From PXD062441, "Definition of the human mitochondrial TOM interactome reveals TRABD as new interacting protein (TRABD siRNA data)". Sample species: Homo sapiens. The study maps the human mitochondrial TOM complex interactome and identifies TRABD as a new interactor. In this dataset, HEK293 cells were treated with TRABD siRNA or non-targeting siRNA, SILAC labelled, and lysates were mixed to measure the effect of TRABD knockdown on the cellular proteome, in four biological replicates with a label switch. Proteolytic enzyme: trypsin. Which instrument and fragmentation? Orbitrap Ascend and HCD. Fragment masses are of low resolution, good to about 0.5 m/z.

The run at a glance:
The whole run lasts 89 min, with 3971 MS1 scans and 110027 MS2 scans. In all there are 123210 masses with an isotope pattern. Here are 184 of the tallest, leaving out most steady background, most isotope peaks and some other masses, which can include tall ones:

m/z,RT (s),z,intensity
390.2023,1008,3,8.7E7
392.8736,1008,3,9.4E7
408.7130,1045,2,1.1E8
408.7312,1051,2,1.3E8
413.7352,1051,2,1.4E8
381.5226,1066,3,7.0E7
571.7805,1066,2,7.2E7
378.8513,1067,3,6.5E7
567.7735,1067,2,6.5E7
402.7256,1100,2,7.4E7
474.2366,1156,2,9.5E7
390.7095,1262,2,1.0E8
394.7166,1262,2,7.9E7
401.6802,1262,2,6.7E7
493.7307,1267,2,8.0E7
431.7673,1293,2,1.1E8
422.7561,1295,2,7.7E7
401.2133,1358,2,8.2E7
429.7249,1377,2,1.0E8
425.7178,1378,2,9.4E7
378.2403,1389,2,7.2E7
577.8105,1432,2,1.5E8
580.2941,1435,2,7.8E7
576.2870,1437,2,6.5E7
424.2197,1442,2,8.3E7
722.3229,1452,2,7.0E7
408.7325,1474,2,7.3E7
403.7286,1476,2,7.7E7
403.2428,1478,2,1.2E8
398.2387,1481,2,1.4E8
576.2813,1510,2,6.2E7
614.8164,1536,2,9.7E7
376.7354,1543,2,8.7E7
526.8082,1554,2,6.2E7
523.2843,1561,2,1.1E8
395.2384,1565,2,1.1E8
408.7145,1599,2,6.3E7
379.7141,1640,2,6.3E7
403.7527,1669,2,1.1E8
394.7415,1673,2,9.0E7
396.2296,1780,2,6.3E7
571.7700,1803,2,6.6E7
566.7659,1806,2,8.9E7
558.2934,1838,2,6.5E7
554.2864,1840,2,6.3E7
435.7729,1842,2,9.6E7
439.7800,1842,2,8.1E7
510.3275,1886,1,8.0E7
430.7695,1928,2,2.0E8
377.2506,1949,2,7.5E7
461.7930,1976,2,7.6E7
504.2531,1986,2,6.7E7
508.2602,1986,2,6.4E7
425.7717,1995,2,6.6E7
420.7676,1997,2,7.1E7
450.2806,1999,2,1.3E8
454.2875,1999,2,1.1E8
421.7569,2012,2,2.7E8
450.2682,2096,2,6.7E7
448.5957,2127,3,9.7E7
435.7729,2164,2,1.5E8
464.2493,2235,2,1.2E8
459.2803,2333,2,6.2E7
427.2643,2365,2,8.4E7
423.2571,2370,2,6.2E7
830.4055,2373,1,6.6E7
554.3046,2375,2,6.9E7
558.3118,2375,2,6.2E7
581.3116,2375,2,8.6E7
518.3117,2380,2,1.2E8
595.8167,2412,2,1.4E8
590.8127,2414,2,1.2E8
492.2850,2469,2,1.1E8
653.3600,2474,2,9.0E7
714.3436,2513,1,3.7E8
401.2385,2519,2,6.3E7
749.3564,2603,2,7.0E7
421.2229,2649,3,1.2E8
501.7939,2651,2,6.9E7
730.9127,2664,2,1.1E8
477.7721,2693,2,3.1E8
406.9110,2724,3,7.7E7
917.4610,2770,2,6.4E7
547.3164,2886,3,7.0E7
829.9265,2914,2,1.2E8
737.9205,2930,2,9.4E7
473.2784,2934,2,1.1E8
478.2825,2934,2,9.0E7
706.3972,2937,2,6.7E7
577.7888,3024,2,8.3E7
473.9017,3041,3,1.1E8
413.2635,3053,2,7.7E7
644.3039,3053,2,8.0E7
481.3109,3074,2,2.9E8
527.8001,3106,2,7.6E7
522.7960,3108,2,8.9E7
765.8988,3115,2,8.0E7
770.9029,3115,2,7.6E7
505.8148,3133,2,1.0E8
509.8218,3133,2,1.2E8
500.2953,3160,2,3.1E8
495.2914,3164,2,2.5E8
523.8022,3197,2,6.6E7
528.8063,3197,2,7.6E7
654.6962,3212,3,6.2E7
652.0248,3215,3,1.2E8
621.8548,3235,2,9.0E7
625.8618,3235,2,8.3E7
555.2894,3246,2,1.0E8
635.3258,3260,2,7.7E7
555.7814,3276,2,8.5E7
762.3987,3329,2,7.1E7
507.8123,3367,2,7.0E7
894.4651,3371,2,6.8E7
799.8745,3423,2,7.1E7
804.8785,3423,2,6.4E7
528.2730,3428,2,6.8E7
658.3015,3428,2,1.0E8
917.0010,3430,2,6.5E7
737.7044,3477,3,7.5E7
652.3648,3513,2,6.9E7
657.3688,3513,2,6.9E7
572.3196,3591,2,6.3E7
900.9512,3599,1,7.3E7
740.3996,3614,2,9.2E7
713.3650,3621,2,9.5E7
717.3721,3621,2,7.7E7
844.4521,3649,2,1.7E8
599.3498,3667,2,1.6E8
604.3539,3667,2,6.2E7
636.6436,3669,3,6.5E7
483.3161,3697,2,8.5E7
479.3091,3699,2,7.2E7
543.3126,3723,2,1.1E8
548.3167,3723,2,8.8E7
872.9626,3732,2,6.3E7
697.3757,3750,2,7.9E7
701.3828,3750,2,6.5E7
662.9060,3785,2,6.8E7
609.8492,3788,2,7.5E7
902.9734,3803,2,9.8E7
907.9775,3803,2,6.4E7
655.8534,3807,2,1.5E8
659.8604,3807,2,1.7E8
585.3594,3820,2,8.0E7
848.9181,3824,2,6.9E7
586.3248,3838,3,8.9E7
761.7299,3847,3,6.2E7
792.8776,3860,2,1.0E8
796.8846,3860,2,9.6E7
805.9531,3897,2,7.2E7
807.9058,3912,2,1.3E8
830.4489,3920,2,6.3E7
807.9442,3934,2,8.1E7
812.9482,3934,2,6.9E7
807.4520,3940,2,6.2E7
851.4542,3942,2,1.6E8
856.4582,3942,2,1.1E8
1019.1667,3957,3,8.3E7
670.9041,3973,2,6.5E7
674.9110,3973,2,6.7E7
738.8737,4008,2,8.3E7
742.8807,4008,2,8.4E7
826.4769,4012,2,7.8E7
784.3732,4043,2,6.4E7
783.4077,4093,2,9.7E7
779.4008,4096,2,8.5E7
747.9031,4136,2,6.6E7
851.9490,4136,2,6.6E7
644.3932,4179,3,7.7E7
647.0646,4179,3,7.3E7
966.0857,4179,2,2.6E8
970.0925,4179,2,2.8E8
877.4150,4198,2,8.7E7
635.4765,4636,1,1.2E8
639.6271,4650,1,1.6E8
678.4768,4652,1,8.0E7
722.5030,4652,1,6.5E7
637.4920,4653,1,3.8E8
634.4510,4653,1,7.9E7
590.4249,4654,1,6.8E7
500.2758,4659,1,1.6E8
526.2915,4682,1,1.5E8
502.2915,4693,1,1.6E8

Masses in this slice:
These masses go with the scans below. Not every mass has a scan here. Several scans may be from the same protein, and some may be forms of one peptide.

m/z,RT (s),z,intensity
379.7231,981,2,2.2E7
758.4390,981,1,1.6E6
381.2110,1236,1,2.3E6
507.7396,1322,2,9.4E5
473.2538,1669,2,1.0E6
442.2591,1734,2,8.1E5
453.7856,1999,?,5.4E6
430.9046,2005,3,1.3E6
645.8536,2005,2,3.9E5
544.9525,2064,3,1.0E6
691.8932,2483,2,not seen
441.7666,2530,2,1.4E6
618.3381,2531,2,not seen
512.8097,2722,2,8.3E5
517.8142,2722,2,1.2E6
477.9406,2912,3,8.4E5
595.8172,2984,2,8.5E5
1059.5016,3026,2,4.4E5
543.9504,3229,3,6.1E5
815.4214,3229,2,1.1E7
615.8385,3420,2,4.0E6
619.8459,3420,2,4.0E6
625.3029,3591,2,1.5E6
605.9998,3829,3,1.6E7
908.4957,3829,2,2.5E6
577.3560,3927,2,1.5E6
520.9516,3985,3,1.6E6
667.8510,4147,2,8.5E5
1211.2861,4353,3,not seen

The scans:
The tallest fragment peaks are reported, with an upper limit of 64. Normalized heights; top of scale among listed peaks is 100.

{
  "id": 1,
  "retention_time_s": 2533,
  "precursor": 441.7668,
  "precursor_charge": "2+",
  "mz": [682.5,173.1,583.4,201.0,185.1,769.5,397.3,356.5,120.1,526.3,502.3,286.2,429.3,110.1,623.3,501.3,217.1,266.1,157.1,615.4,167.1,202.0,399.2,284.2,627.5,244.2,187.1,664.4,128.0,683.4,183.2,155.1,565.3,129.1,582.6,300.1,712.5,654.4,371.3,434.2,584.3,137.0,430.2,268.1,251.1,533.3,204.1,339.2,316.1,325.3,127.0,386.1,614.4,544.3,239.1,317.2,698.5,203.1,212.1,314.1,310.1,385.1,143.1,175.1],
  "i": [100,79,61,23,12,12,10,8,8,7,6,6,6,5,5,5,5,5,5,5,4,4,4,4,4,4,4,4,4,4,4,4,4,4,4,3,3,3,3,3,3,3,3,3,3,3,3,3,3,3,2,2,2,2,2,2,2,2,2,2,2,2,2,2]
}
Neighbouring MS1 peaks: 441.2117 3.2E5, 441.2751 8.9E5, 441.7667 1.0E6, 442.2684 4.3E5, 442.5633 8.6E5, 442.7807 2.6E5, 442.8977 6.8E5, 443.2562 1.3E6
Fragment matches:
m/z 185.1: y_1 +R[Label:13C(6)15N(4)]
m/z 284.2: y_2 +V
m/z 397.3: y_3 +I
m/z 526.3: y_4 +E
m/z 583.4: y_5 +G
m/z 682.5: y_6 +V
m/z 201.0: b_2 +SI
m/z 300.1: b_3 +V
m/z 167.1: y_1-H2O
m/z 266.1: y_2-H2O
m/z 565.3: y_5-H2O
m/z 664.4: y_6-H2O
m/z 339.2: b_4-H2O
m/z 173.1: a_2
m/z 584.3: y_5 M+1
m/z 683.4: y_6 M+1
Best candidate: SIVGEIVR[Label:13C(6)15N(4)], confident
Protein: Condensin complex subunit 1 (NCAPD2, Q15021)

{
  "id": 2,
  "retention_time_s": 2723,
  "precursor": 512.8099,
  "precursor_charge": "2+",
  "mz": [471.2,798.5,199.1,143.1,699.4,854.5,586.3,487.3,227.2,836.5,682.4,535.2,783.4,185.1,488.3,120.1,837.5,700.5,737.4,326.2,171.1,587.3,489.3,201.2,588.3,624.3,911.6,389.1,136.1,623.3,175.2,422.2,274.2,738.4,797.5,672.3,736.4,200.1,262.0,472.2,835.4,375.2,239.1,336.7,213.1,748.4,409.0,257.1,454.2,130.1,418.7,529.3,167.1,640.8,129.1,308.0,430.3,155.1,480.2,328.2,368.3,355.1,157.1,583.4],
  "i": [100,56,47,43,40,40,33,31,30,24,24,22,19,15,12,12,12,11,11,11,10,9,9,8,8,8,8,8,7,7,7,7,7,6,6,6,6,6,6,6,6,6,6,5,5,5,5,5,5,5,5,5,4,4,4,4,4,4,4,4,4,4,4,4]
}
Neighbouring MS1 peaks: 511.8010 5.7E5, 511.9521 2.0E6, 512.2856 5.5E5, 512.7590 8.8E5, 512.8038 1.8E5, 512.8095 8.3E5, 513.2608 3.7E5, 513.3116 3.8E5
Fragment matches:
m/z 175.2: y_1 +R
m/z 471.2: y_4 +PAQ
m/z 586.3: y_5 +D
m/z 699.4: y_6 +L
m/z 798.5: y_7 +V
m/z 911.6: y_8 +L
m/z 227.2: b_2 +LL
m/z 326.2: b_3 +V
m/z 157.1: y_1-H2O
m/z 454.2: y_4-NH3
m/z 682.4: y_6-NH3
m/z 199.1: a_2
m/z 472.2: y_4 M+1
m/z 587.3: y_5 M+1
m/z 700.5: y_6 M+1
Best candidate: LLVLDPAQR, confident
Protein: Cyclin-dependent kinase 9 (CDK9, P50750)

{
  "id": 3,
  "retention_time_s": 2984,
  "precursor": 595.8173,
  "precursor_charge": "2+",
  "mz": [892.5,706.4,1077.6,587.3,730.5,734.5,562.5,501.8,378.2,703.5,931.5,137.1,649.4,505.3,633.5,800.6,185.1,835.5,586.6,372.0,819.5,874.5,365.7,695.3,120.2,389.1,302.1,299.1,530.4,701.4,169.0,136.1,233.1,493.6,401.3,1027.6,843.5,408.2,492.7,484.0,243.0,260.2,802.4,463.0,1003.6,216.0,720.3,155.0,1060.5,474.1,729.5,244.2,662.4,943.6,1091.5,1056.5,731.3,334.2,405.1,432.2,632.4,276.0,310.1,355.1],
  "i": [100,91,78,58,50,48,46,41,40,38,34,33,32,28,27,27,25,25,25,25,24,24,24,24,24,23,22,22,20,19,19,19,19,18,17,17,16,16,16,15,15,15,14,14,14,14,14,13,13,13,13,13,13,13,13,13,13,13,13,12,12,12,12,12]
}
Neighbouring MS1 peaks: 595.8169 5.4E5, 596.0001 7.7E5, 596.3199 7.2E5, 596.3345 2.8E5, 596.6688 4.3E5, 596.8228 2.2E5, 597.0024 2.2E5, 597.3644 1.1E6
Fragment matches:
m/z 155.0: y_1 +K[Label:13C(6)15N(2)]
m/z 302.1: y_2 +F
m/z 401.3: y_3 +V
m/z 530.4: y_4 +E
m/z 587.3: y_5 +G
m/z 734.5: y_6 +F
m/z 835.5: y_7 +T
m/z 892.5: y_8 +G
m/z 1077.6: y_10 +GQ
m/z 299.1: b_3 +IGQ
m/z 137.1: y_1-H2O
m/z 874.5: y_8-H2O
m/z 1003.6: y_9-NH3
m/z 120.2: immonium F
Best candidate: IGQGTFGEVFK[Label:13C(6)15N(2)], confident
Protein: Cyclin-dependent kinase 9 (CDK9, P50750)

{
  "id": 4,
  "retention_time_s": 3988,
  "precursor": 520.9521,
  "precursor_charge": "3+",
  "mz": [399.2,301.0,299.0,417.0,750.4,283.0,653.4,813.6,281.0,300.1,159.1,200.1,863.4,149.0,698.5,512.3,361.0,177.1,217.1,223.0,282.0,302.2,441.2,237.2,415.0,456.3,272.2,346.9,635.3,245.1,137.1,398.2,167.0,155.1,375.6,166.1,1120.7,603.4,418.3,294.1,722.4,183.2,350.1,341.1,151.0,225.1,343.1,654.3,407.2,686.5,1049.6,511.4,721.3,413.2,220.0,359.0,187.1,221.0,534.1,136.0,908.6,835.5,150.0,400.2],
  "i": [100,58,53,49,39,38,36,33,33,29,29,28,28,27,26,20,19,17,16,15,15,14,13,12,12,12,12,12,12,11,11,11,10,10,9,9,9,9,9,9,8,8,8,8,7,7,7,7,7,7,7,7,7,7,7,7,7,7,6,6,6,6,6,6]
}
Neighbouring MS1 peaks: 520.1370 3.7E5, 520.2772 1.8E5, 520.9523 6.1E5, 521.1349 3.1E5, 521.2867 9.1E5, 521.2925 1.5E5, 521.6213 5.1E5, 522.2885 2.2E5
Fragment matches:
m/z 155.1: y_1 +K[Label:13C(6)15N(2)]
m/z 302.2: y_2 +F
m/z 399.2: y_3 +P
m/z 200.1: y_3 2+
m/z 512.3: y_4 +I
m/z 698.5: y_5 +W
m/z 908.6: y_7 +PL
m/z 1120.7: y_9 +PD
m/z 441.2: b_4
m/z 653.4: b_6 +PD
m/z 750.4: b_7 +P
m/z 375.6: b_7 2+
m/z 863.4: b_8 +L
m/z 1049.6: b_9 +W
m/z 137.1: y_1-H2O
m/z 187.1: b_2-H2O
m/z 635.3: b_6-H2O
m/z 177.1: a_2
m/z 159.1: immonium W
m/z 400.2: y_3 M+1
m/z 654.3: b_6 M+1
Best candidate: GFVHPDPLWIPFK[Label:13C(6)15N(2)], confident
Protein: Condensin complex subunit 1 (NCAPD2, Q15021)

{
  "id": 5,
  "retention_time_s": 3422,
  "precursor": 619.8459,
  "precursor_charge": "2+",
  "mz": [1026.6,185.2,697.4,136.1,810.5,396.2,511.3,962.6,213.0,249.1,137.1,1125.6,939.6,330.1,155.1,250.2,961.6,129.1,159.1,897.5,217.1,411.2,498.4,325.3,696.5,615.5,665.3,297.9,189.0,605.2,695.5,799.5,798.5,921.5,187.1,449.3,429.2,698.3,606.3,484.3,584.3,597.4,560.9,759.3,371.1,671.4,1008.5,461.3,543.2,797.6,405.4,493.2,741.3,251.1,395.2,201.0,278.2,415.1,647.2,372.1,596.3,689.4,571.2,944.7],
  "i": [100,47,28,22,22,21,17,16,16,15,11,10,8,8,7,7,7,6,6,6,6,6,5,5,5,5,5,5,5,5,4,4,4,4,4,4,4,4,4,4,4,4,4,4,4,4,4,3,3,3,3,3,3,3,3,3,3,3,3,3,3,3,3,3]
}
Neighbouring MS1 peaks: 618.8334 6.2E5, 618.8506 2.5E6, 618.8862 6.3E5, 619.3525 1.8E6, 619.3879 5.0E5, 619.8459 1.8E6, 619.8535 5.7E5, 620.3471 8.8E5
Fragment matches:
m/z 155.1: y_1 +K[Label:13C(6)15N(2)]
m/z 325.3: y_3 +GI
m/z 396.2: y_4 +A
m/z 511.3: y_5 +D
m/z 697.4: y_6 +W
m/z 810.5: y_7 +L
m/z 939.6: y_8 +E
m/z 1026.6: y_9 +S
m/z 1125.6: y_10 +V
m/z 213.0: b_2 +LV
m/z 429.2: b_4 +SE
m/z 493.2: y_5-H2O
m/z 921.5: y_8-H2O
m/z 1008.5: y_9-H2O
m/z 411.2: b_4-H2O
m/z 185.2: a_2
m/z 159.1: immonium W
m/z 698.3: y_6 M+1
Best candidate: LVSELWDAGIK[Label:13C(6)15N(2)], confident
Protein: Histidine--tRNA ligase, cytoplasmic (HARS1, P12081)

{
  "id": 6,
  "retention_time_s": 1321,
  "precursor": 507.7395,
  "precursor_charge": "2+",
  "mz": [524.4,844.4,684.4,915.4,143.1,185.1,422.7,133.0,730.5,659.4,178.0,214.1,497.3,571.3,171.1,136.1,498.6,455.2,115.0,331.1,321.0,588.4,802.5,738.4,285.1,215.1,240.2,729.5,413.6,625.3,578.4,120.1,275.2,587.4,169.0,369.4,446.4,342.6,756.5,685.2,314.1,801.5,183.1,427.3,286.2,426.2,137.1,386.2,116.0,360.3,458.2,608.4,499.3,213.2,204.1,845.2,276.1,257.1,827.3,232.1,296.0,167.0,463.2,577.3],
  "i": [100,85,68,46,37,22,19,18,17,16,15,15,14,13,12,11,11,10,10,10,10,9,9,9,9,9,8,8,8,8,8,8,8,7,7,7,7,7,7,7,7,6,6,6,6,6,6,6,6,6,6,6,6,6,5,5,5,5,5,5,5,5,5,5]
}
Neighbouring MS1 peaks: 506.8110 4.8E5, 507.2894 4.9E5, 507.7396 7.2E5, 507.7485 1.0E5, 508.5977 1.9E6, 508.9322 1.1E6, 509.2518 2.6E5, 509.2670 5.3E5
Fragment matches:
m/z 185.1: y_1 +R[Label:13C(6)15N(4)]
m/z 427.3: y_3 +LE
m/z 524.4: y_4 +P
m/z 684.4: y_5 +C[Carbamidomethyl]
m/z 844.4: y_6 +C[Carbamidomethyl]
m/z 422.7: y_6 2+
m/z 915.4: y_7 +A
m/z 458.2: y_7 2+
m/z 171.1: b_2 +VA
m/z 331.1: b_3 +C[Carbamidomethyl]
m/z 588.4: b_5 +C[Carbamidomethyl]P
m/z 167.0: y_1-H2O
m/z 827.3: y_6-NH3
m/z 143.1: a_2
m/z 463.2: a_4
m/z 498.6: precursor-H2O 2+
m/z 685.2: y_5 M+1
Best candidate: VAC[Carbamidomethyl]C[Carbamidomethyl]PLER[Label:13C(6)15N(4)], confident
Protein: Condensin complex subunit 1 (NCAPD2, Q15021)

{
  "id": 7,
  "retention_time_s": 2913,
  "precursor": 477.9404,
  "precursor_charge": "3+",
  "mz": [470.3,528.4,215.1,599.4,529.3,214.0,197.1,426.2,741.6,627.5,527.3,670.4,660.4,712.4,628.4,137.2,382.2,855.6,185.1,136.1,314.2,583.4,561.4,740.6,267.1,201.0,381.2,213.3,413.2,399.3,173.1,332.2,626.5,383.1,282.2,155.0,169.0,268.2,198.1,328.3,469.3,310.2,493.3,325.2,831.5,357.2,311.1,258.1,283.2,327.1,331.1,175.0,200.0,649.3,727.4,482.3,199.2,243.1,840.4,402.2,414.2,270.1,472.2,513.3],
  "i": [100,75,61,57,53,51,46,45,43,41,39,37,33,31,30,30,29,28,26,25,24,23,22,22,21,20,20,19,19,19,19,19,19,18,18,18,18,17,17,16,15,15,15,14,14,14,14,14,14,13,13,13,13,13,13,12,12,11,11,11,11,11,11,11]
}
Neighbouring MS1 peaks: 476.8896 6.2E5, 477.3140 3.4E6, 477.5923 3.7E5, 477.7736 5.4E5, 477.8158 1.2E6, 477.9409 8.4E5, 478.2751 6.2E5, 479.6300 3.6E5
Fragment matches:
m/z 185.1: y_1 +R[Label:13C(6)15N(4)]
m/z 314.2: y_2 +E
m/z 413.2: y_3 +V
m/z 470.3: y_4 +G
m/z 583.4: y_5 +I
m/z 670.4: y_6 +S
m/z 840.4: y_8 +GL
m/z 493.3: b_4
m/z 649.3: b_6 +VG
m/z 325.2: b_6 2+
m/z 382.2: b_7 2+ +L
m/z 472.2: precursor-H2O 3+
Best candidate: K[Label:13C(6)15N(2)]VPC[Carbamidomethyl]VGLSIGVER[Label:13C(6)15N(4)], confident
Protein: Histidine--tRNA ligase, cytoplasmic (HARS1, P12081) (or a close relative)

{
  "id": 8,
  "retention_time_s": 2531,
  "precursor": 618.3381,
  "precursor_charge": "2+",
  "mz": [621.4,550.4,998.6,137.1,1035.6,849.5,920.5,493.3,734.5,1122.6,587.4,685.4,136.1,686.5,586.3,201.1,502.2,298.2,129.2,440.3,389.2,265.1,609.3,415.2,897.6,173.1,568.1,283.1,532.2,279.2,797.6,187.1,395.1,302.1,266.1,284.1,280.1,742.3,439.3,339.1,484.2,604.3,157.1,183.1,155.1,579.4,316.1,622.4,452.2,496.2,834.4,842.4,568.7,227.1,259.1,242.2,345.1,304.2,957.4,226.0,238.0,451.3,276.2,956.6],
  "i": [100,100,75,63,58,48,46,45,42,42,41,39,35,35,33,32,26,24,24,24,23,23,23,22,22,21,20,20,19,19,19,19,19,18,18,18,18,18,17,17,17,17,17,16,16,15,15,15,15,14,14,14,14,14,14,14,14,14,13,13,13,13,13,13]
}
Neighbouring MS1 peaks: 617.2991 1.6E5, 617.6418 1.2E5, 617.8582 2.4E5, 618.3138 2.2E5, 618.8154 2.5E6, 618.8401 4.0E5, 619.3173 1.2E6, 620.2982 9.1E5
Fragment matches:
m/z 155.1: y_1 +K[Label:13C(6)15N(2)]
m/z 283.1: y_2 +Q
m/z 493.3: y_4 +PL
m/z 550.4: y_5 +G
m/z 621.4: y_6 +A
m/z 734.5: y_7 +L
m/z 849.5: y_8 +D
m/z 920.5: y_9 +A
m/z 1035.6: y_10 +D
m/z 1122.6: y_11 +S
m/z 201.1: b_2 +LS
m/z 316.1: b_3 +D
m/z 502.2: b_5 +AD
m/z 137.1: y_1-H2O
m/z 183.1: b_2-H2O
m/z 298.2: b_3-H2O
m/z 484.2: b_5-H2O
m/z 173.1: a_2
m/z 609.3: precursor-H2O 2+
m/z 622.4: y_6 M+1
Best candidate: LSDADLAGPLQK[Label:13C(6)15N(2)], confident
Protein: Condensin complex subunit 1 (NCAPD2, Q15021)

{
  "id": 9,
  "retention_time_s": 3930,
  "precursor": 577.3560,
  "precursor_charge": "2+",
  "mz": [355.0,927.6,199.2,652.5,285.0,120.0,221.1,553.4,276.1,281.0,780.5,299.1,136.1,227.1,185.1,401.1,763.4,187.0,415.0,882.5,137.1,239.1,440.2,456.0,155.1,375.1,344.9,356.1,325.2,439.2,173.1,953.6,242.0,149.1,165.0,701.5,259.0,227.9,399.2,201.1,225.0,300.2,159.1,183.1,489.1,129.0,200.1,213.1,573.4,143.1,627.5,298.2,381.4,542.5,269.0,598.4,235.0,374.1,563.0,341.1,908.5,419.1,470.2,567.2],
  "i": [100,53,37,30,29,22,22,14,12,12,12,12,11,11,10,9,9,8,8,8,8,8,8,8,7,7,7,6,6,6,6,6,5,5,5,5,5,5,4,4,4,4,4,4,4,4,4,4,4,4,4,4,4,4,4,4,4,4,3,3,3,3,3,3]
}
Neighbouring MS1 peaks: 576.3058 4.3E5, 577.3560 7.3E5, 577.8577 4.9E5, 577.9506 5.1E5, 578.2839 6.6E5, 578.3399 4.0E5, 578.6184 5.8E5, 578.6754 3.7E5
Fragment matches:
m/z 155.1: y_1 +K[Label:13C(6)15N(2)]
m/z 325.2: y_3 +AV
m/z 440.2: y_4 +D
m/z 553.4: y_5 +L
m/z 652.5: y_6 +V
m/z 780.5: y_7 +Q
m/z 927.6: y_8 +F
m/z 227.1: b_2 +LI
m/z 763.4: y_7-NH3
m/z 882.5: b_8-H2O
m/z 199.2: a_2
m/z 573.4: a_5
m/z 120.0: immonium F
Best candidate: LIFQVLDAVK[Label:13C(6)15N(2)], confident
Protein: Calcium/calmodulin-dependent protein kinase type 1 (CAMK1, Q14012)

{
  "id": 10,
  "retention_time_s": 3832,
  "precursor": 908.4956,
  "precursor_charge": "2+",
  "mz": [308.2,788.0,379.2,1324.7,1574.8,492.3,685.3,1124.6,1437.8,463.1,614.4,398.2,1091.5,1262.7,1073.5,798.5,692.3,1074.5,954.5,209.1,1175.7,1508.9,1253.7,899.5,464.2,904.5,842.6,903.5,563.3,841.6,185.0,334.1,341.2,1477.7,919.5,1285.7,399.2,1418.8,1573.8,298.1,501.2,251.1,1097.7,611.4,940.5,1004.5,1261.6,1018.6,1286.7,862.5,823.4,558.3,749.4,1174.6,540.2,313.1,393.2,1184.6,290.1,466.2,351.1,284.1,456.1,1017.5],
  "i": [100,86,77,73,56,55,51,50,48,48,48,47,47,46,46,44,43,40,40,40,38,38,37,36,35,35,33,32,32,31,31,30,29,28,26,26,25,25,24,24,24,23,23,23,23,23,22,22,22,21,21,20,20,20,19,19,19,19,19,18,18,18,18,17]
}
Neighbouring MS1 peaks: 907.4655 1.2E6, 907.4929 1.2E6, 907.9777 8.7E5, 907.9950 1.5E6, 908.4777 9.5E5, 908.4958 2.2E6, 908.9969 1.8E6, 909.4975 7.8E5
Fragment matches:
m/z 284.1: y_2 +EK[Label:13C(6)15N(2)]
m/z 341.2: y_3 +G
m/z 614.4: y_5 +C[Carbamidomethyl]I
m/z 685.3: y_6 +A
m/z 798.5: y_7 +I
m/z 954.5: y_9 +GV
m/z 1124.6: y_11 +GL
m/z 1253.7: y_12 +E
m/z 1324.7: y_13 +A
m/z 1437.8: y_14 +L
m/z 1508.9: y_15 +A
m/z 823.4: y_16 2+ +H
m/z 308.2: b_3 +VAH
m/z 379.2: b_4 +A
m/z 492.3: b_5 +L
m/z 563.3: b_6 +A
m/z 692.3: b_7 +E
m/z 749.4: b_8 +G
m/z 862.5: b_9 +L
m/z 919.5: b_10 +G
m/z 1018.6: b_11 +V
m/z 290.1: b_3-H2O
m/z 351.1: a_4
m/z 899.5: precursor-H2O 2+
Best candidate: VAHALAEGLGVIAC[Carbamidomethyl]IGEK[Label:13C(6)15N(2)], confident
Protein: Triosephosphate isomerase (TPI1, P60174)

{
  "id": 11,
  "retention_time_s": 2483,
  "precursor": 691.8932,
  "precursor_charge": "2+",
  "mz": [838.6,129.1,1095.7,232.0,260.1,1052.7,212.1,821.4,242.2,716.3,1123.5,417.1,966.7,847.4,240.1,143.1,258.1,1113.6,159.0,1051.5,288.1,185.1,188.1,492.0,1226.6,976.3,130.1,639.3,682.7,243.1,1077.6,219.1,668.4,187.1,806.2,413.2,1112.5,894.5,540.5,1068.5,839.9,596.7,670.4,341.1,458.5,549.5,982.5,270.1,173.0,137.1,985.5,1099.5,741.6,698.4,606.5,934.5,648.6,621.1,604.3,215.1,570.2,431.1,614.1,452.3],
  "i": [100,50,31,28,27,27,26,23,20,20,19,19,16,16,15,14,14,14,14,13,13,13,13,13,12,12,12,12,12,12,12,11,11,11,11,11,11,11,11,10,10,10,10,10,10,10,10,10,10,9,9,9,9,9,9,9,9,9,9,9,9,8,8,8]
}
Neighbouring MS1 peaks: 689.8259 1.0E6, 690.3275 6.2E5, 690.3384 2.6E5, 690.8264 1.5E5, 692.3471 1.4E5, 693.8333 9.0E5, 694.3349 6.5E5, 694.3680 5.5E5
Fragment matches:
m/z 232.0: y_2 +GR
m/z 741.6: y_7
m/z 838.6: y_8 +P
m/z 966.7: y_9 +K
m/z 1095.7: y_10 +E
m/z 1226.6: y_11 +M
m/z 614.1: y_11 2+
m/z 288.1: b_2 +[Carbamidomethyl]-VM
m/z 417.1: b_3 +E
m/z 1052.7: b_9
m/z 215.1: y_2-NH3
m/z 540.5: y_5-NH3
m/z 270.1: b_2-H2O
m/z 129.1: a_1
m/z 260.1: a_2
Best candidate: [Carbamidomethyl]-VMEKPSPLLVGR, leaning
Protein: Ras GTPase-activating protein-binding protein 1 (G3BP1, Q13283) (or a close relative), if the peptide is right

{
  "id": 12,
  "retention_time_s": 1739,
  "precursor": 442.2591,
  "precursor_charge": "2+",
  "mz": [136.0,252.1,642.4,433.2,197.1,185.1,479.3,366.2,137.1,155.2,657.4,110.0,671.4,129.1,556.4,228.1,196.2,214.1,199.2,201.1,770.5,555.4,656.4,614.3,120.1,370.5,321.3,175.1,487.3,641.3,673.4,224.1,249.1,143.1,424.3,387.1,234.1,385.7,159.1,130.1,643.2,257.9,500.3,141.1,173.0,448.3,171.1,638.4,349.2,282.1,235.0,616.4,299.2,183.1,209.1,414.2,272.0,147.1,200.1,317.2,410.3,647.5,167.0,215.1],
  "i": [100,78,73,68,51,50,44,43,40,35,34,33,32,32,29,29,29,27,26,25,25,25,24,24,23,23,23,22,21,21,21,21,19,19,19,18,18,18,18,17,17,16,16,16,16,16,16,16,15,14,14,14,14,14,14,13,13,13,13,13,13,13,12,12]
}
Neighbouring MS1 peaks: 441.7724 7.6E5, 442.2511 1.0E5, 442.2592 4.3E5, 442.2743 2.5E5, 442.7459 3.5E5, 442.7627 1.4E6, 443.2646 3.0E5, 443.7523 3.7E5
Fragment matches:
m/z 155.2: y_1 +K[Label:13C(6)15N(2)]
m/z 252.1: y_2 +P
m/z 366.2: y_3 +N
m/z 479.3: y_4 +L
m/z 642.4: y_5 +Y
m/z 234.1: y_2-H2O
m/z 349.2: y_3-NH3
m/z 224.1: b_2-H2O
m/z 387.1: b_3-H2O
m/z 500.3: b_4-H2O
m/z 614.3: b_5-H2O
m/z 214.1: a_2
m/z 433.2: precursor-H2O 2+
m/z 136.0: immonium Y
m/z 643.2: y_5 M+1
Best candidate: QLYLNPK[Label:13C(6)15N(2)], confident
Protein: Condensin complex subunit 1 (NCAPD2, Q15021)

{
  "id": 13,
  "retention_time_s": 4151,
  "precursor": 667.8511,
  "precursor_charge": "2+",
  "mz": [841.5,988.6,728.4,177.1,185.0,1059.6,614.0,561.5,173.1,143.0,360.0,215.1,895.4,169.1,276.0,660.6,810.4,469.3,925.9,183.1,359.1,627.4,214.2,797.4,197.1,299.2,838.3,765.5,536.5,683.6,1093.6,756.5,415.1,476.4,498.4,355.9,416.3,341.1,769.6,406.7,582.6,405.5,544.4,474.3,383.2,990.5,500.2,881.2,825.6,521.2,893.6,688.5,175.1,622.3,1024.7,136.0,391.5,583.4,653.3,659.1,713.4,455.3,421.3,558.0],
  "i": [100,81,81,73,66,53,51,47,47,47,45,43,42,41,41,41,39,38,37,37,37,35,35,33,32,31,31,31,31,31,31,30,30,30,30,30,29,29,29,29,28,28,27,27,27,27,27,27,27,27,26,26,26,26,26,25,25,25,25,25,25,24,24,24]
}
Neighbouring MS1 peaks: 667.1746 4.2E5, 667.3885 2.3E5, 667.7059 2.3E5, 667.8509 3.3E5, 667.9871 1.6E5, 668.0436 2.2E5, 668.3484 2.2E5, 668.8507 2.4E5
Fragment matches:
m/z 498.4: y_4
m/z 627.4: y_5 +E
m/z 728.4: y_6 +T
m/z 841.5: y_7 +L
m/z 421.3: y_7 2+
m/z 988.6: y_8 +F
m/z 1059.6: y_9 +A
m/z 276.0: b_3 +GFA
m/z 355.9: y_6-H2O 2+
m/z 476.4: b_5-H2O
m/z 177.1: a_2
m/z 659.1: precursor-H2O 2+
Best candidate: GFAAFLTELAER[Label:13C(6)15N(4)], confident
Protein: Condensin complex subunit 1 (NCAPD2, Q15021)

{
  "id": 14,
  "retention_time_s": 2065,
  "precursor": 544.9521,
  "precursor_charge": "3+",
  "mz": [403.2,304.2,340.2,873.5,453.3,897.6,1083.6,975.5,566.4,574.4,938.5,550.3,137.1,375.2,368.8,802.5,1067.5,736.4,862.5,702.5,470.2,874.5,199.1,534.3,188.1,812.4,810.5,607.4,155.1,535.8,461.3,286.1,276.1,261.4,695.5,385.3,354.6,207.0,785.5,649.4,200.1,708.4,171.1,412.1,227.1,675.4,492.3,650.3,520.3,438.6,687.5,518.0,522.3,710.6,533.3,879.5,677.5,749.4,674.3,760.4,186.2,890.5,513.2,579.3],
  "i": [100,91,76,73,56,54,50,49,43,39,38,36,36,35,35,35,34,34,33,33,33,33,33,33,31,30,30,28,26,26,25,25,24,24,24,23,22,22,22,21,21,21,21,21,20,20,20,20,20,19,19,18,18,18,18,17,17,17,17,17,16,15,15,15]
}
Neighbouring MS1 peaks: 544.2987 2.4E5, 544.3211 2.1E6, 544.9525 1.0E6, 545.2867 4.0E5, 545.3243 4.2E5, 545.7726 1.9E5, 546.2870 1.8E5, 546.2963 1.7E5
Fragment matches:
m/z 155.1: y_1 +K[Label:13C(6)15N(2)]
m/z 340.2: y_3 +GQ
m/z 453.3: y_4 +I
m/z 566.4: y_5 +L
m/z 695.5: y_6 +E
m/z 810.5: y_7 +D
m/z 897.6: y_8 +S
m/z 1083.6: y_10 +GE
m/z 304.2: b_2 +R[Label:13C(6)15N(4)]H
m/z 403.2: b_3 +V
m/z 550.3: b_4 +F
m/z 607.4: b_5 +G
m/z 736.4: b_6 +E
m/z 368.8: b_6 2+
m/z 412.1: b_7 2+ +S
m/z 938.5: b_8 +D
m/z 1067.5: b_9 +E
m/z 534.3: b_9 2+
m/z 137.1: y_1-H2O
m/z 879.5: y_8-H2O
m/z 286.1: b_2-H2O
m/z 385.3: b_3-H2O
m/z 375.2: a_3
m/z 522.3: a_4
m/z 708.4: a_6
m/z 533.3: b_4-NH3 or y_10-H2O 2+
Best candidate: R[Label:13C(6)15N(4)]HVFGESDELIGQK[Label:13C(6)15N(2)], confident
Protein: Triosephosphate isomerase (TPI1, P60174)

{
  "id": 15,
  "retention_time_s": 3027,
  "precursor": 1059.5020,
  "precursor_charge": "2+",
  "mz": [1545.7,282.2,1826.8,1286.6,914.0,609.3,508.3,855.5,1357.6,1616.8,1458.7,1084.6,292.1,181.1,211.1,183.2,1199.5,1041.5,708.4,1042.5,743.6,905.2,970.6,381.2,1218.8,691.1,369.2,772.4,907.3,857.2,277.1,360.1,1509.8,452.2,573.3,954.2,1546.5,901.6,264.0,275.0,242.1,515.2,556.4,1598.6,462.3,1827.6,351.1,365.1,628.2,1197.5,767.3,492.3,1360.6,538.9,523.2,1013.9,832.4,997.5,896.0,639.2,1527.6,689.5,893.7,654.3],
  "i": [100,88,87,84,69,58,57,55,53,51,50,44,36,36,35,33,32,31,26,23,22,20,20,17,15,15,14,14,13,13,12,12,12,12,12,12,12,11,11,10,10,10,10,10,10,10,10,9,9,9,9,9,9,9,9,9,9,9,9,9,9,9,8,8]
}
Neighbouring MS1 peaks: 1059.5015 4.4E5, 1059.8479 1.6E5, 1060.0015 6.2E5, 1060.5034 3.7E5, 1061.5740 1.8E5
Fragment matches:
m/z 282.2: y_2 +PR[Label:13C(6)15N(4)]
m/z 508.3: y_4 +PE
m/z 609.3: y_5 +T
m/z 708.4: y_6 +V
m/z 855.5: y_7 +F
m/z 970.6: y_8 +D
m/z 1084.6: y_9 +N
m/z 1199.5: y_10 +D
m/z 1286.6: y_11 +S
m/z 1357.6: y_12 +A
m/z 1458.7: y_13 +T
m/z 1545.7: y_14 +S
m/z 1616.8: y_15 +A
m/z 1826.8: y_17 +PL
m/z 914.0: y_17 2+
m/z 292.1: b_2 +YQ
m/z 573.3: b_5 +PLA
m/z 832.4: b_8 +STA
m/z 1509.8: b_14
m/z 1527.6: y_14-H2O
m/z 275.0: b_2-NH3
m/z 264.0: a_2
m/z 1546.5: y_14 M+1
Best candidate: YQPLASTASDNDFVTPEPR[Label:13C(6)15N(4)], confident
Protein: Condensin complex subunit 1 (NCAPD2, Q15021)

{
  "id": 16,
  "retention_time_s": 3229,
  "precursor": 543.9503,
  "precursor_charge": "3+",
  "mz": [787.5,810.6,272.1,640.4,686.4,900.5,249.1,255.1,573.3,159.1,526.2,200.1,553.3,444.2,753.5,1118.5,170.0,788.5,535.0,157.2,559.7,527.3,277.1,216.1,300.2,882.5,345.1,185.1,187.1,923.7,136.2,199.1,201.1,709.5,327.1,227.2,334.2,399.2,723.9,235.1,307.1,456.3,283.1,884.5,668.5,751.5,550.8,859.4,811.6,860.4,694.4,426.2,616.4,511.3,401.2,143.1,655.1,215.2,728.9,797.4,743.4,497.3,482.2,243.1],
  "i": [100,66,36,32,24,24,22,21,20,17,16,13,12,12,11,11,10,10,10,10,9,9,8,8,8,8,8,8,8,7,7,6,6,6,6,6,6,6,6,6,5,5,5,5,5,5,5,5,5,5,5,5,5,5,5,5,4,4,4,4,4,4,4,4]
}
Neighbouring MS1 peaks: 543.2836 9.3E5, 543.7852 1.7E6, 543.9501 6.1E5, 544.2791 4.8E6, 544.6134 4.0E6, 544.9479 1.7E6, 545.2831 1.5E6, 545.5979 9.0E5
Fragment matches:
m/z 399.2: y_3 +MIK[Label:13C(6)15N(2)]
m/z 200.1: y_3 2+
m/z 456.3: y_4 +G
m/z 553.3: y_5 +P
m/z 277.1: y_5 2+
m/z 640.4: y_6 +S
m/z 753.5: y_7 +I
m/z 882.5: y_8 +E
m/z 616.4: b_13 2+
m/z 426.2: b_5-NH3
m/z 573.3: b_6-NH3
m/z 859.4: b_9-H2O
Best candidate: VTNGAFTGEISPGMIK[Label:13C(6)15N(2)], fairly confident
Protein: Triosephosphate isomerase (TPI1, P60174)

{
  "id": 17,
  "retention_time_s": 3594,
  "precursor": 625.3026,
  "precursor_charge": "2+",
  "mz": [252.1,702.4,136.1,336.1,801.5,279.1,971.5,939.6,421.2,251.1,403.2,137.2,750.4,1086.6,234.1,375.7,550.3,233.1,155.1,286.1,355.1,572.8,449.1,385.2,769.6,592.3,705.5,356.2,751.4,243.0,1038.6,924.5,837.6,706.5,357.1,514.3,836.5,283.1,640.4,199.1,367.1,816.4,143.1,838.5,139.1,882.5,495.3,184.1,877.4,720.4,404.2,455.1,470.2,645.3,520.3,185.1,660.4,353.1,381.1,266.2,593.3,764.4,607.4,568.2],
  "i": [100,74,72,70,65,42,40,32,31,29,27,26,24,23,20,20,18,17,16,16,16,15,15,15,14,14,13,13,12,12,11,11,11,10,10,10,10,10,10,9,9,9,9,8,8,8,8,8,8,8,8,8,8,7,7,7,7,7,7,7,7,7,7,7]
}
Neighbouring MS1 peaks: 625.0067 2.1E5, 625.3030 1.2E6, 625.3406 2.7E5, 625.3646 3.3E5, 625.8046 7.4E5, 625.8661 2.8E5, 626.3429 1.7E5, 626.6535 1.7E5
Fragment matches:
m/z 155.1: y_1 +K[Label:13C(6)15N(2)]
m/z 252.1: y_2 +P
m/z 367.1: y_3 +D
m/z 514.3: y_4 +F
m/z 645.3: y_5 +M
m/z 702.4: y_6 +G
m/z 801.5: y_7 +V
m/z 971.5: y_9 +GL
m/z 1086.6: y_10 +D
m/z 279.1: b_2 +YD
m/z 336.1: b_3 +G
m/z 449.1: b_4 +L
m/z 234.1: y_2-H2O
m/z 251.1: a_2
m/z 421.2: a_4
m/z 520.3: a_5
Best candidate: YDGLVGMFDPK[Label:13C(6)15N(2)], confident
Protein: Histidine--tRNA ligase, cytoplasmic (HARS1, P12081) (or a close relative)

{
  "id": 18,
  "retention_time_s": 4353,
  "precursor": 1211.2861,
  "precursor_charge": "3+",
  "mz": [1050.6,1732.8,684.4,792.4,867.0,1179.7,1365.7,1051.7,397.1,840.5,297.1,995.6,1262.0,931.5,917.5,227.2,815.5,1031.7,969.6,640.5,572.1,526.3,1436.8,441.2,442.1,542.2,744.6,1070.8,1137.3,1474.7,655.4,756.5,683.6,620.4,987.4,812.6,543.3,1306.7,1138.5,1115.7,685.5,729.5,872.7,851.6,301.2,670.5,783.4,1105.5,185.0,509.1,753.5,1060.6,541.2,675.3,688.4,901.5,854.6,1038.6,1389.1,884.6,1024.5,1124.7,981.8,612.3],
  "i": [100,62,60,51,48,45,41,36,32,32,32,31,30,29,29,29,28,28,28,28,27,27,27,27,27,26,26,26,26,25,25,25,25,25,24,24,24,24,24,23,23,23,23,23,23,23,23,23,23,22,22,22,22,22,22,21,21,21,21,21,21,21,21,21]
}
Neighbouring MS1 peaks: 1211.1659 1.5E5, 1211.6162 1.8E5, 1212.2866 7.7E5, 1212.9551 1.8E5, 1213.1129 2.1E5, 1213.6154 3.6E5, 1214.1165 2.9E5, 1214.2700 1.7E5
Fragment matches:
m/z 185.0: y_1 +R[Label:13C(6)15N(4)]
m/z 441.2: y_5
m/z 684.4: y_8 +GSV
m/z 783.4: y_9 +V
m/z 840.5: y_10 +G
m/z 1050.6: y_12 +PL
m/z 1179.7: y_13 +E
m/z 1365.7: y_15 +GE
m/z 683.6: y_15 2+
m/z 1436.8: y_16 +A
m/z 1732.8: y_19 +PAQ
m/z 867.0: y_19 2+
m/z 917.5: y_20 2+ +T
m/z 981.8: y_21 2+ +Q
m/z 612.3: b_5
m/z 1474.7: b_28 2+
m/z 685.5: y_8 M+1
m/z 1051.7: y_12 M+1
Best candidate: GLDYYTGVIYEAVLLQTPAQAGEEPLGVGSVAAGGR[Label:13C(6)15N(4)], fairly confident
Protein: Histidine--tRNA ligase, cytoplasmic (HARS1, P12081)

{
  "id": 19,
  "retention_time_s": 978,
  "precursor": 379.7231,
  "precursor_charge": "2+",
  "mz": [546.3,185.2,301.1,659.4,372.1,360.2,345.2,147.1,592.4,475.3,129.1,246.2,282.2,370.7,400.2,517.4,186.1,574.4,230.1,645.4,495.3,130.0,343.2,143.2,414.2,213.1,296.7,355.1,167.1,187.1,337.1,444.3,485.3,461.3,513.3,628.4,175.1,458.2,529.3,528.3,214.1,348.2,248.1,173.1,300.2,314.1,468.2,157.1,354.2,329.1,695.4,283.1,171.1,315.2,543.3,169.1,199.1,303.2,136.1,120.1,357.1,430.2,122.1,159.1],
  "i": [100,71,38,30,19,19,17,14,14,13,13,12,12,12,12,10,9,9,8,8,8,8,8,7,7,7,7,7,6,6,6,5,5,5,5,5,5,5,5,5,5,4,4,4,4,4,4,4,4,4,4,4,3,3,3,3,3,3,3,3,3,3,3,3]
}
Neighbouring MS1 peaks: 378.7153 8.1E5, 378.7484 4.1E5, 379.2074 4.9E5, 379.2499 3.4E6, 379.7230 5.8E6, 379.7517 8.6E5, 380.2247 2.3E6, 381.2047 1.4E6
Fragment matches:
m/z 147.1: y_1 +K
m/z 246.2: y_2 +V
m/z 360.2: y_3 +N
m/z 475.3: y_4 +D
m/z 546.3: y_5 +A
m/z 659.4: y_6 +I
m/z 213.1: b_2 +VI
m/z 513.3: b_5 +ADN
m/z 129.1: y_1-H2O
m/z 458.2: y_4-NH3
m/z 528.3: y_5-H2O
m/z 529.3: y_5-NH3
m/z 495.3: b_5-H2O
m/z 185.2: a_2
m/z 485.3: a_5
m/z 370.7: precursor-H2O 2+
Best candidate: VIADNVK, confident
Protein: Triosephosphate isomerase (TPI1, P60174)

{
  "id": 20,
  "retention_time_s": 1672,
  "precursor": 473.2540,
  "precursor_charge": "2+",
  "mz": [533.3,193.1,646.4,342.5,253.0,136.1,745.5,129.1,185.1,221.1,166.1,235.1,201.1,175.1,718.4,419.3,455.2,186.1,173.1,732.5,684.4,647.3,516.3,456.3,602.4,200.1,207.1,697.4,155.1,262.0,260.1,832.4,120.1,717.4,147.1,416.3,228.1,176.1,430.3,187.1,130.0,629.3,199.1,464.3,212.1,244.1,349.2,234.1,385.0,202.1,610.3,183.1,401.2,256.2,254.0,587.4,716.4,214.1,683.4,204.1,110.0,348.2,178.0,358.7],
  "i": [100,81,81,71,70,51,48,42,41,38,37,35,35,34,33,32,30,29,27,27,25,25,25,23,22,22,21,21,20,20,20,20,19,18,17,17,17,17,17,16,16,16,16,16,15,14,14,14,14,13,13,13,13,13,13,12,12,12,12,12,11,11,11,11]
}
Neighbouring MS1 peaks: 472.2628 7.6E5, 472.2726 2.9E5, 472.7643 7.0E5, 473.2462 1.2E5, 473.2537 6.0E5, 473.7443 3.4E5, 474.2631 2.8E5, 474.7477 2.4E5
Fragment matches:
m/z 185.1: y_1 +R[Label:13C(6)15N(4)]
m/z 348.2: y_2 +Y
m/z 419.3: y_3 +A
m/z 533.3: y_4 +N
m/z 646.4: y_5 +L
m/z 745.5: y_6 +V
m/z 201.1: b_2 +EA
m/z 516.3: y_4-NH3
m/z 183.1: b_2-H2O
m/z 173.1: a_2
m/z 464.3: precursor-H2O 2+
m/z 136.1: immonium Y
m/z 647.3: y_5 M+1
Best candidate: EAVLNAYR[Label:13C(6)15N(4)], confident
Protein: Condensin complex subunit 1 (NCAPD2, Q15021)

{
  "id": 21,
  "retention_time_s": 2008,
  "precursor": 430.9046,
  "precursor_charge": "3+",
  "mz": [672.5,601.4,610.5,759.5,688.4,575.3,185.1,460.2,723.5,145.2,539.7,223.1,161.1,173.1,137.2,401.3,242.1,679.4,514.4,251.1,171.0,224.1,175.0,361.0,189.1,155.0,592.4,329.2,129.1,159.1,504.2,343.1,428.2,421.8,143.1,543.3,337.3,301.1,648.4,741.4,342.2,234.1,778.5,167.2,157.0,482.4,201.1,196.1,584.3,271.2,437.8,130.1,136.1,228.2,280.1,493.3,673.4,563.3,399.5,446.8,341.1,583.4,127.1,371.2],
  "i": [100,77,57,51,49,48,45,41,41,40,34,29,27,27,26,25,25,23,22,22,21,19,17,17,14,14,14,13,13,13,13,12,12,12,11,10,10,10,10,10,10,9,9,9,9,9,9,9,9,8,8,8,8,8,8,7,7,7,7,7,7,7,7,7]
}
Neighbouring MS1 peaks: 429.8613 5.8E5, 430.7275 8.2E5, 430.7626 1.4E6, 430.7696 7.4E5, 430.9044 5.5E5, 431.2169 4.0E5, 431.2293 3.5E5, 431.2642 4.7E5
Fragment matches:
m/z 155.0: y_1 +K[Label:13C(6)15N(2)]
m/z 242.1: y_2 +S
m/z 428.2: y_3 +W
m/z 543.3: y_4 +D
m/z 679.4: y_5 +K[Label:13C(6)15N(2)]
m/z 778.5: y_6 +V
m/z 446.8: y_7 2+ +N
m/z 504.2: y_8 2+ +D
m/z 539.7: y_9 2+ +A
m/z 137.2: y_1-H2O
m/z 185.1: a_2
m/z 371.2: a_4
m/z 159.1: immonium W
Best candidate: VIADNVK[Label:13C(6)15N(2)]DWSK[Label:13C(6)15N(2)], fairly confident
Protein: Triosephosphate isomerase (TPI1, P60174)

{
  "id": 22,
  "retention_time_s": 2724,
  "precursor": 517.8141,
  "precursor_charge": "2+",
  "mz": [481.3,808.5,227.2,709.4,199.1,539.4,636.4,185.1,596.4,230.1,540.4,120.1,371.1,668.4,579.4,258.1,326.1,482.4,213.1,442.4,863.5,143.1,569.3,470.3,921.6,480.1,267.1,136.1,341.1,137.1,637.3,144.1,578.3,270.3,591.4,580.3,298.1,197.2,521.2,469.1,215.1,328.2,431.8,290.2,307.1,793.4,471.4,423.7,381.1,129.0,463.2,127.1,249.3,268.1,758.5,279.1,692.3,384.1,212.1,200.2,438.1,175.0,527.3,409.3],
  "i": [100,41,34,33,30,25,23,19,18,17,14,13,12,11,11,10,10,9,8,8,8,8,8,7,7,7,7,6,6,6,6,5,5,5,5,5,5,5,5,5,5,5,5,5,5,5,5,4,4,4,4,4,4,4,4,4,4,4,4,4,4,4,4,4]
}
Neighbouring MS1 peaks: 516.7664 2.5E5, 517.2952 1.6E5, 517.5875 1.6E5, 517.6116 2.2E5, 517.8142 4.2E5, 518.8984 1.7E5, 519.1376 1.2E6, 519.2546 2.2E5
Compared with scan 2, the neutral mass is about 10.01 Da heavier. The peaks in common include that scan's b_2 and b_3. Moved by the same mass: scan 2's y_1 to 185.1, y_4 to 481.3, y_5 to 596.4, y_6 to 709.4, y_7 to 808.5.
Fragment matches:
m/z 185.1: y_1 +R[Label:13C(6)15N(4)]
m/z 384.1: y_3 +AQ
m/z 481.3: y_4 +P
m/z 596.4: y_5 +D
m/z 709.4: y_6 +L
m/z 808.5: y_7 +V
m/z 921.6: y_8 +L
m/z 227.2: b_2 +LL
m/z 326.1: b_3 +V
m/z 578.3: y_5-H2O
m/z 579.4: y_5-NH3
m/z 199.1: a_2
m/z 482.4: y_4 M+1
m/z 580.3: y_5-NH3 M+1
Best candidate: LLVLDPAQR[Label:13C(6)15N(4)], confident
Protein: Cyclin-dependent kinase 9 (CDK9, P50750)

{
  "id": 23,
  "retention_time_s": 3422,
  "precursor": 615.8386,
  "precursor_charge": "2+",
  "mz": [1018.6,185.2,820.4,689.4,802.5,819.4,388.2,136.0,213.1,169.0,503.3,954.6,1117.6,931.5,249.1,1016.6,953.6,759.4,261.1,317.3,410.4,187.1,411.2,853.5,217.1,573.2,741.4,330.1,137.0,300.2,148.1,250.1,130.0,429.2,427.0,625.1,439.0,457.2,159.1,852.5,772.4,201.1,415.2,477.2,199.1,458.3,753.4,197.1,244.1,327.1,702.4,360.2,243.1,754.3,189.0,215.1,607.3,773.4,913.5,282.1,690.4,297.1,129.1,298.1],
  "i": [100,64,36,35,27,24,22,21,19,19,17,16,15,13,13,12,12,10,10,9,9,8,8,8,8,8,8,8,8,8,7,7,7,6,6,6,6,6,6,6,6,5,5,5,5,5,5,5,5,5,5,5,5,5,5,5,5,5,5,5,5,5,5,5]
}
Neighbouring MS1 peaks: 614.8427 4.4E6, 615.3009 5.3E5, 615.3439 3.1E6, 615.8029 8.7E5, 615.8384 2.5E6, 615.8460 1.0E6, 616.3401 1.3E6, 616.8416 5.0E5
Compared with scan 5, the neutral mass is about 8.01 Da lighter. The peaks in common include scan 5's b_2 and b_4. Shifted by that mass: that scan's y_3 to 317.3, y_4 to 388.2, y_5 to 503.3, y_6 to 689.4, y_7 to 802.5.
Fragment matches:
m/z 317.3: y_3 +GIK
m/z 388.2: y_4 +A
m/z 503.3: y_5 +D
m/z 689.4: y_6 +W
m/z 802.5: y_7 +L
m/z 931.5: y_8 +E
m/z 1018.6: y_9 +S
m/z 1117.6: y_10 +V
m/z 213.1: b_2 +LV
m/z 429.2: b_4 +SE
m/z 129.1: y_1-H2O
m/z 913.5: y_8-H2O
m/z 282.1: b_3-H2O
m/z 953.6: b_9-H2O
m/z 185.2: a_2
m/z 159.1: immonium W
m/z 690.4: y_6 M+1
Best candidate: LVSELWDAGIK, confident
Protein: Histidine--tRNA ligase, cytoplasmic (HARS1, P12081)

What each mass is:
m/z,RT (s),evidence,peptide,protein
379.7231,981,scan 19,VIADNVK,TPI1
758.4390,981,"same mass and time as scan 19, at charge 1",VIADNVK,TPI1
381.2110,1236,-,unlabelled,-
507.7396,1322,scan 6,VAC[Carbamidomethyl]C[Carbamidomethyl]PLER[Label:13C(6)15N(4)],NCAPD2
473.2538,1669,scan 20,EAVLNAYR[Label:13C(6)15N(4)],NCAPD2
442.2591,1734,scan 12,QLYLNPK[Label:13C(6)15N(2)],NCAPD2
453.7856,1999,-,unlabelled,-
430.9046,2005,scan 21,VIADNVK[Label:13C(6)15N(2)]DWSK[Label:13C(6)15N(2)],TPI1
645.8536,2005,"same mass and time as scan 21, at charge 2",VIADNVK[Label:13C(6)15N(2)]DWSK[Label:13C(6)15N(2)],TPI1
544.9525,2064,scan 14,R[Label:13C(6)15N(4)]HVFGESDELIGQK[Label:13C(6)15N(2)],TPI1
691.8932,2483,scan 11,[Carbamidomethyl]-VMEKPSPLLVGR (uncertain),"G3BP1 (or a close relative), if the peptide is right"
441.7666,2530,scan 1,SIVGEIVR[Label:13C(6)15N(4)],NCAPD2
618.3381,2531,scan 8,LSDADLAGPLQK[Label:13C(6)15N(2)],NCAPD2
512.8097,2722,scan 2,LLVLDPAQR,CDK9
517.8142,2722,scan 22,LLVLDPAQR[Label:13C(6)15N(4)],CDK9
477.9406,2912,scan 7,K[Label:13C(6)15N(2)]VPC[Carbamidomethyl]VGLSIGVER[Label:13C(6)15N(4)],HARS1 (or a close relative)
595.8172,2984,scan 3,IGQGTFGEVFK[Label:13C(6)15N(2)],CDK9
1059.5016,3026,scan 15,YQPLASTASDNDFVTPEPR[Label:13C(6)15N(4)],NCAPD2
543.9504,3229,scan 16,VTNGAFTGEISPGMIK[Label:13C(6)15N(2)],TPI1
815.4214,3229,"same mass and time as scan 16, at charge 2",VTNGAFTGEISPGMIK[Label:13C(6)15N(2)],TPI1
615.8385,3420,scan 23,LVSELWDAGIK,HARS1
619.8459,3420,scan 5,LVSELWDAGIK[Label:13C(6)15N(2)],HARS1
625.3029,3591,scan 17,YDGLVGMFDPK[Label:13C(6)15N(2)],HARS1 (or a close relative)
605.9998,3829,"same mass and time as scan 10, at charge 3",VAHALAEGLGVIAC[Carbamidomethyl]IGEK[Label:13C(6)15N(2)],TPI1
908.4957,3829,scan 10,VAHALAEGLGVIAC[Carbamidomethyl]IGEK[Label:13C(6)15N(2)],TPI1
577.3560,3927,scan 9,LIFQVLDAVK[Label:13C(6)15N(2)],CAMK1
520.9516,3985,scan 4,GFVHPDPLWIPFK[Label:13C(6)15N(2)],NCAPD2
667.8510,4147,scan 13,GFAAFLTELAER[Label:13C(6)15N(4)],NCAPD2
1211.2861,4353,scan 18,GLDYYTGVIYEAVLLQTPAQAGEEPLGVGSVAAGGR[Label:13C(6)15N(4)],HARS1

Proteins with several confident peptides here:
- Scans 1, 4, 6, 8, 12, 13, 15 and 20: 8 peptides of Condensin complex subunit 1 (NCAPD2, Q15021). These scans cover residues 273-280, 299-310, 441-452, 691-705, 764-771, 856-868 and 1325-1343 of its 1401 residues.
- Scans 2, 3 and 22: 2 peptides of Cyclin-dependent kinase 9 (CDK9, P50750). These scans cover residues 25-35 and 295-303 of its 372 residues.
- Scans 5, 7, 17, 18 and 23: 4 peptides of Histidine--tRNA ligase, cytoplasmic (HARS1, P12081). These scans cover residues 327-373, 376-388 and 427-437 of its 509 residues. 2 of the peptides could also come from a close relative.
- Scans 10, 14, 16, 19 and 21: 5 peptides of Triosephosphate isomerase (TPI1, P60174). These scans cover residues 70-85, 100-131 and 150-160 of its 249 residues.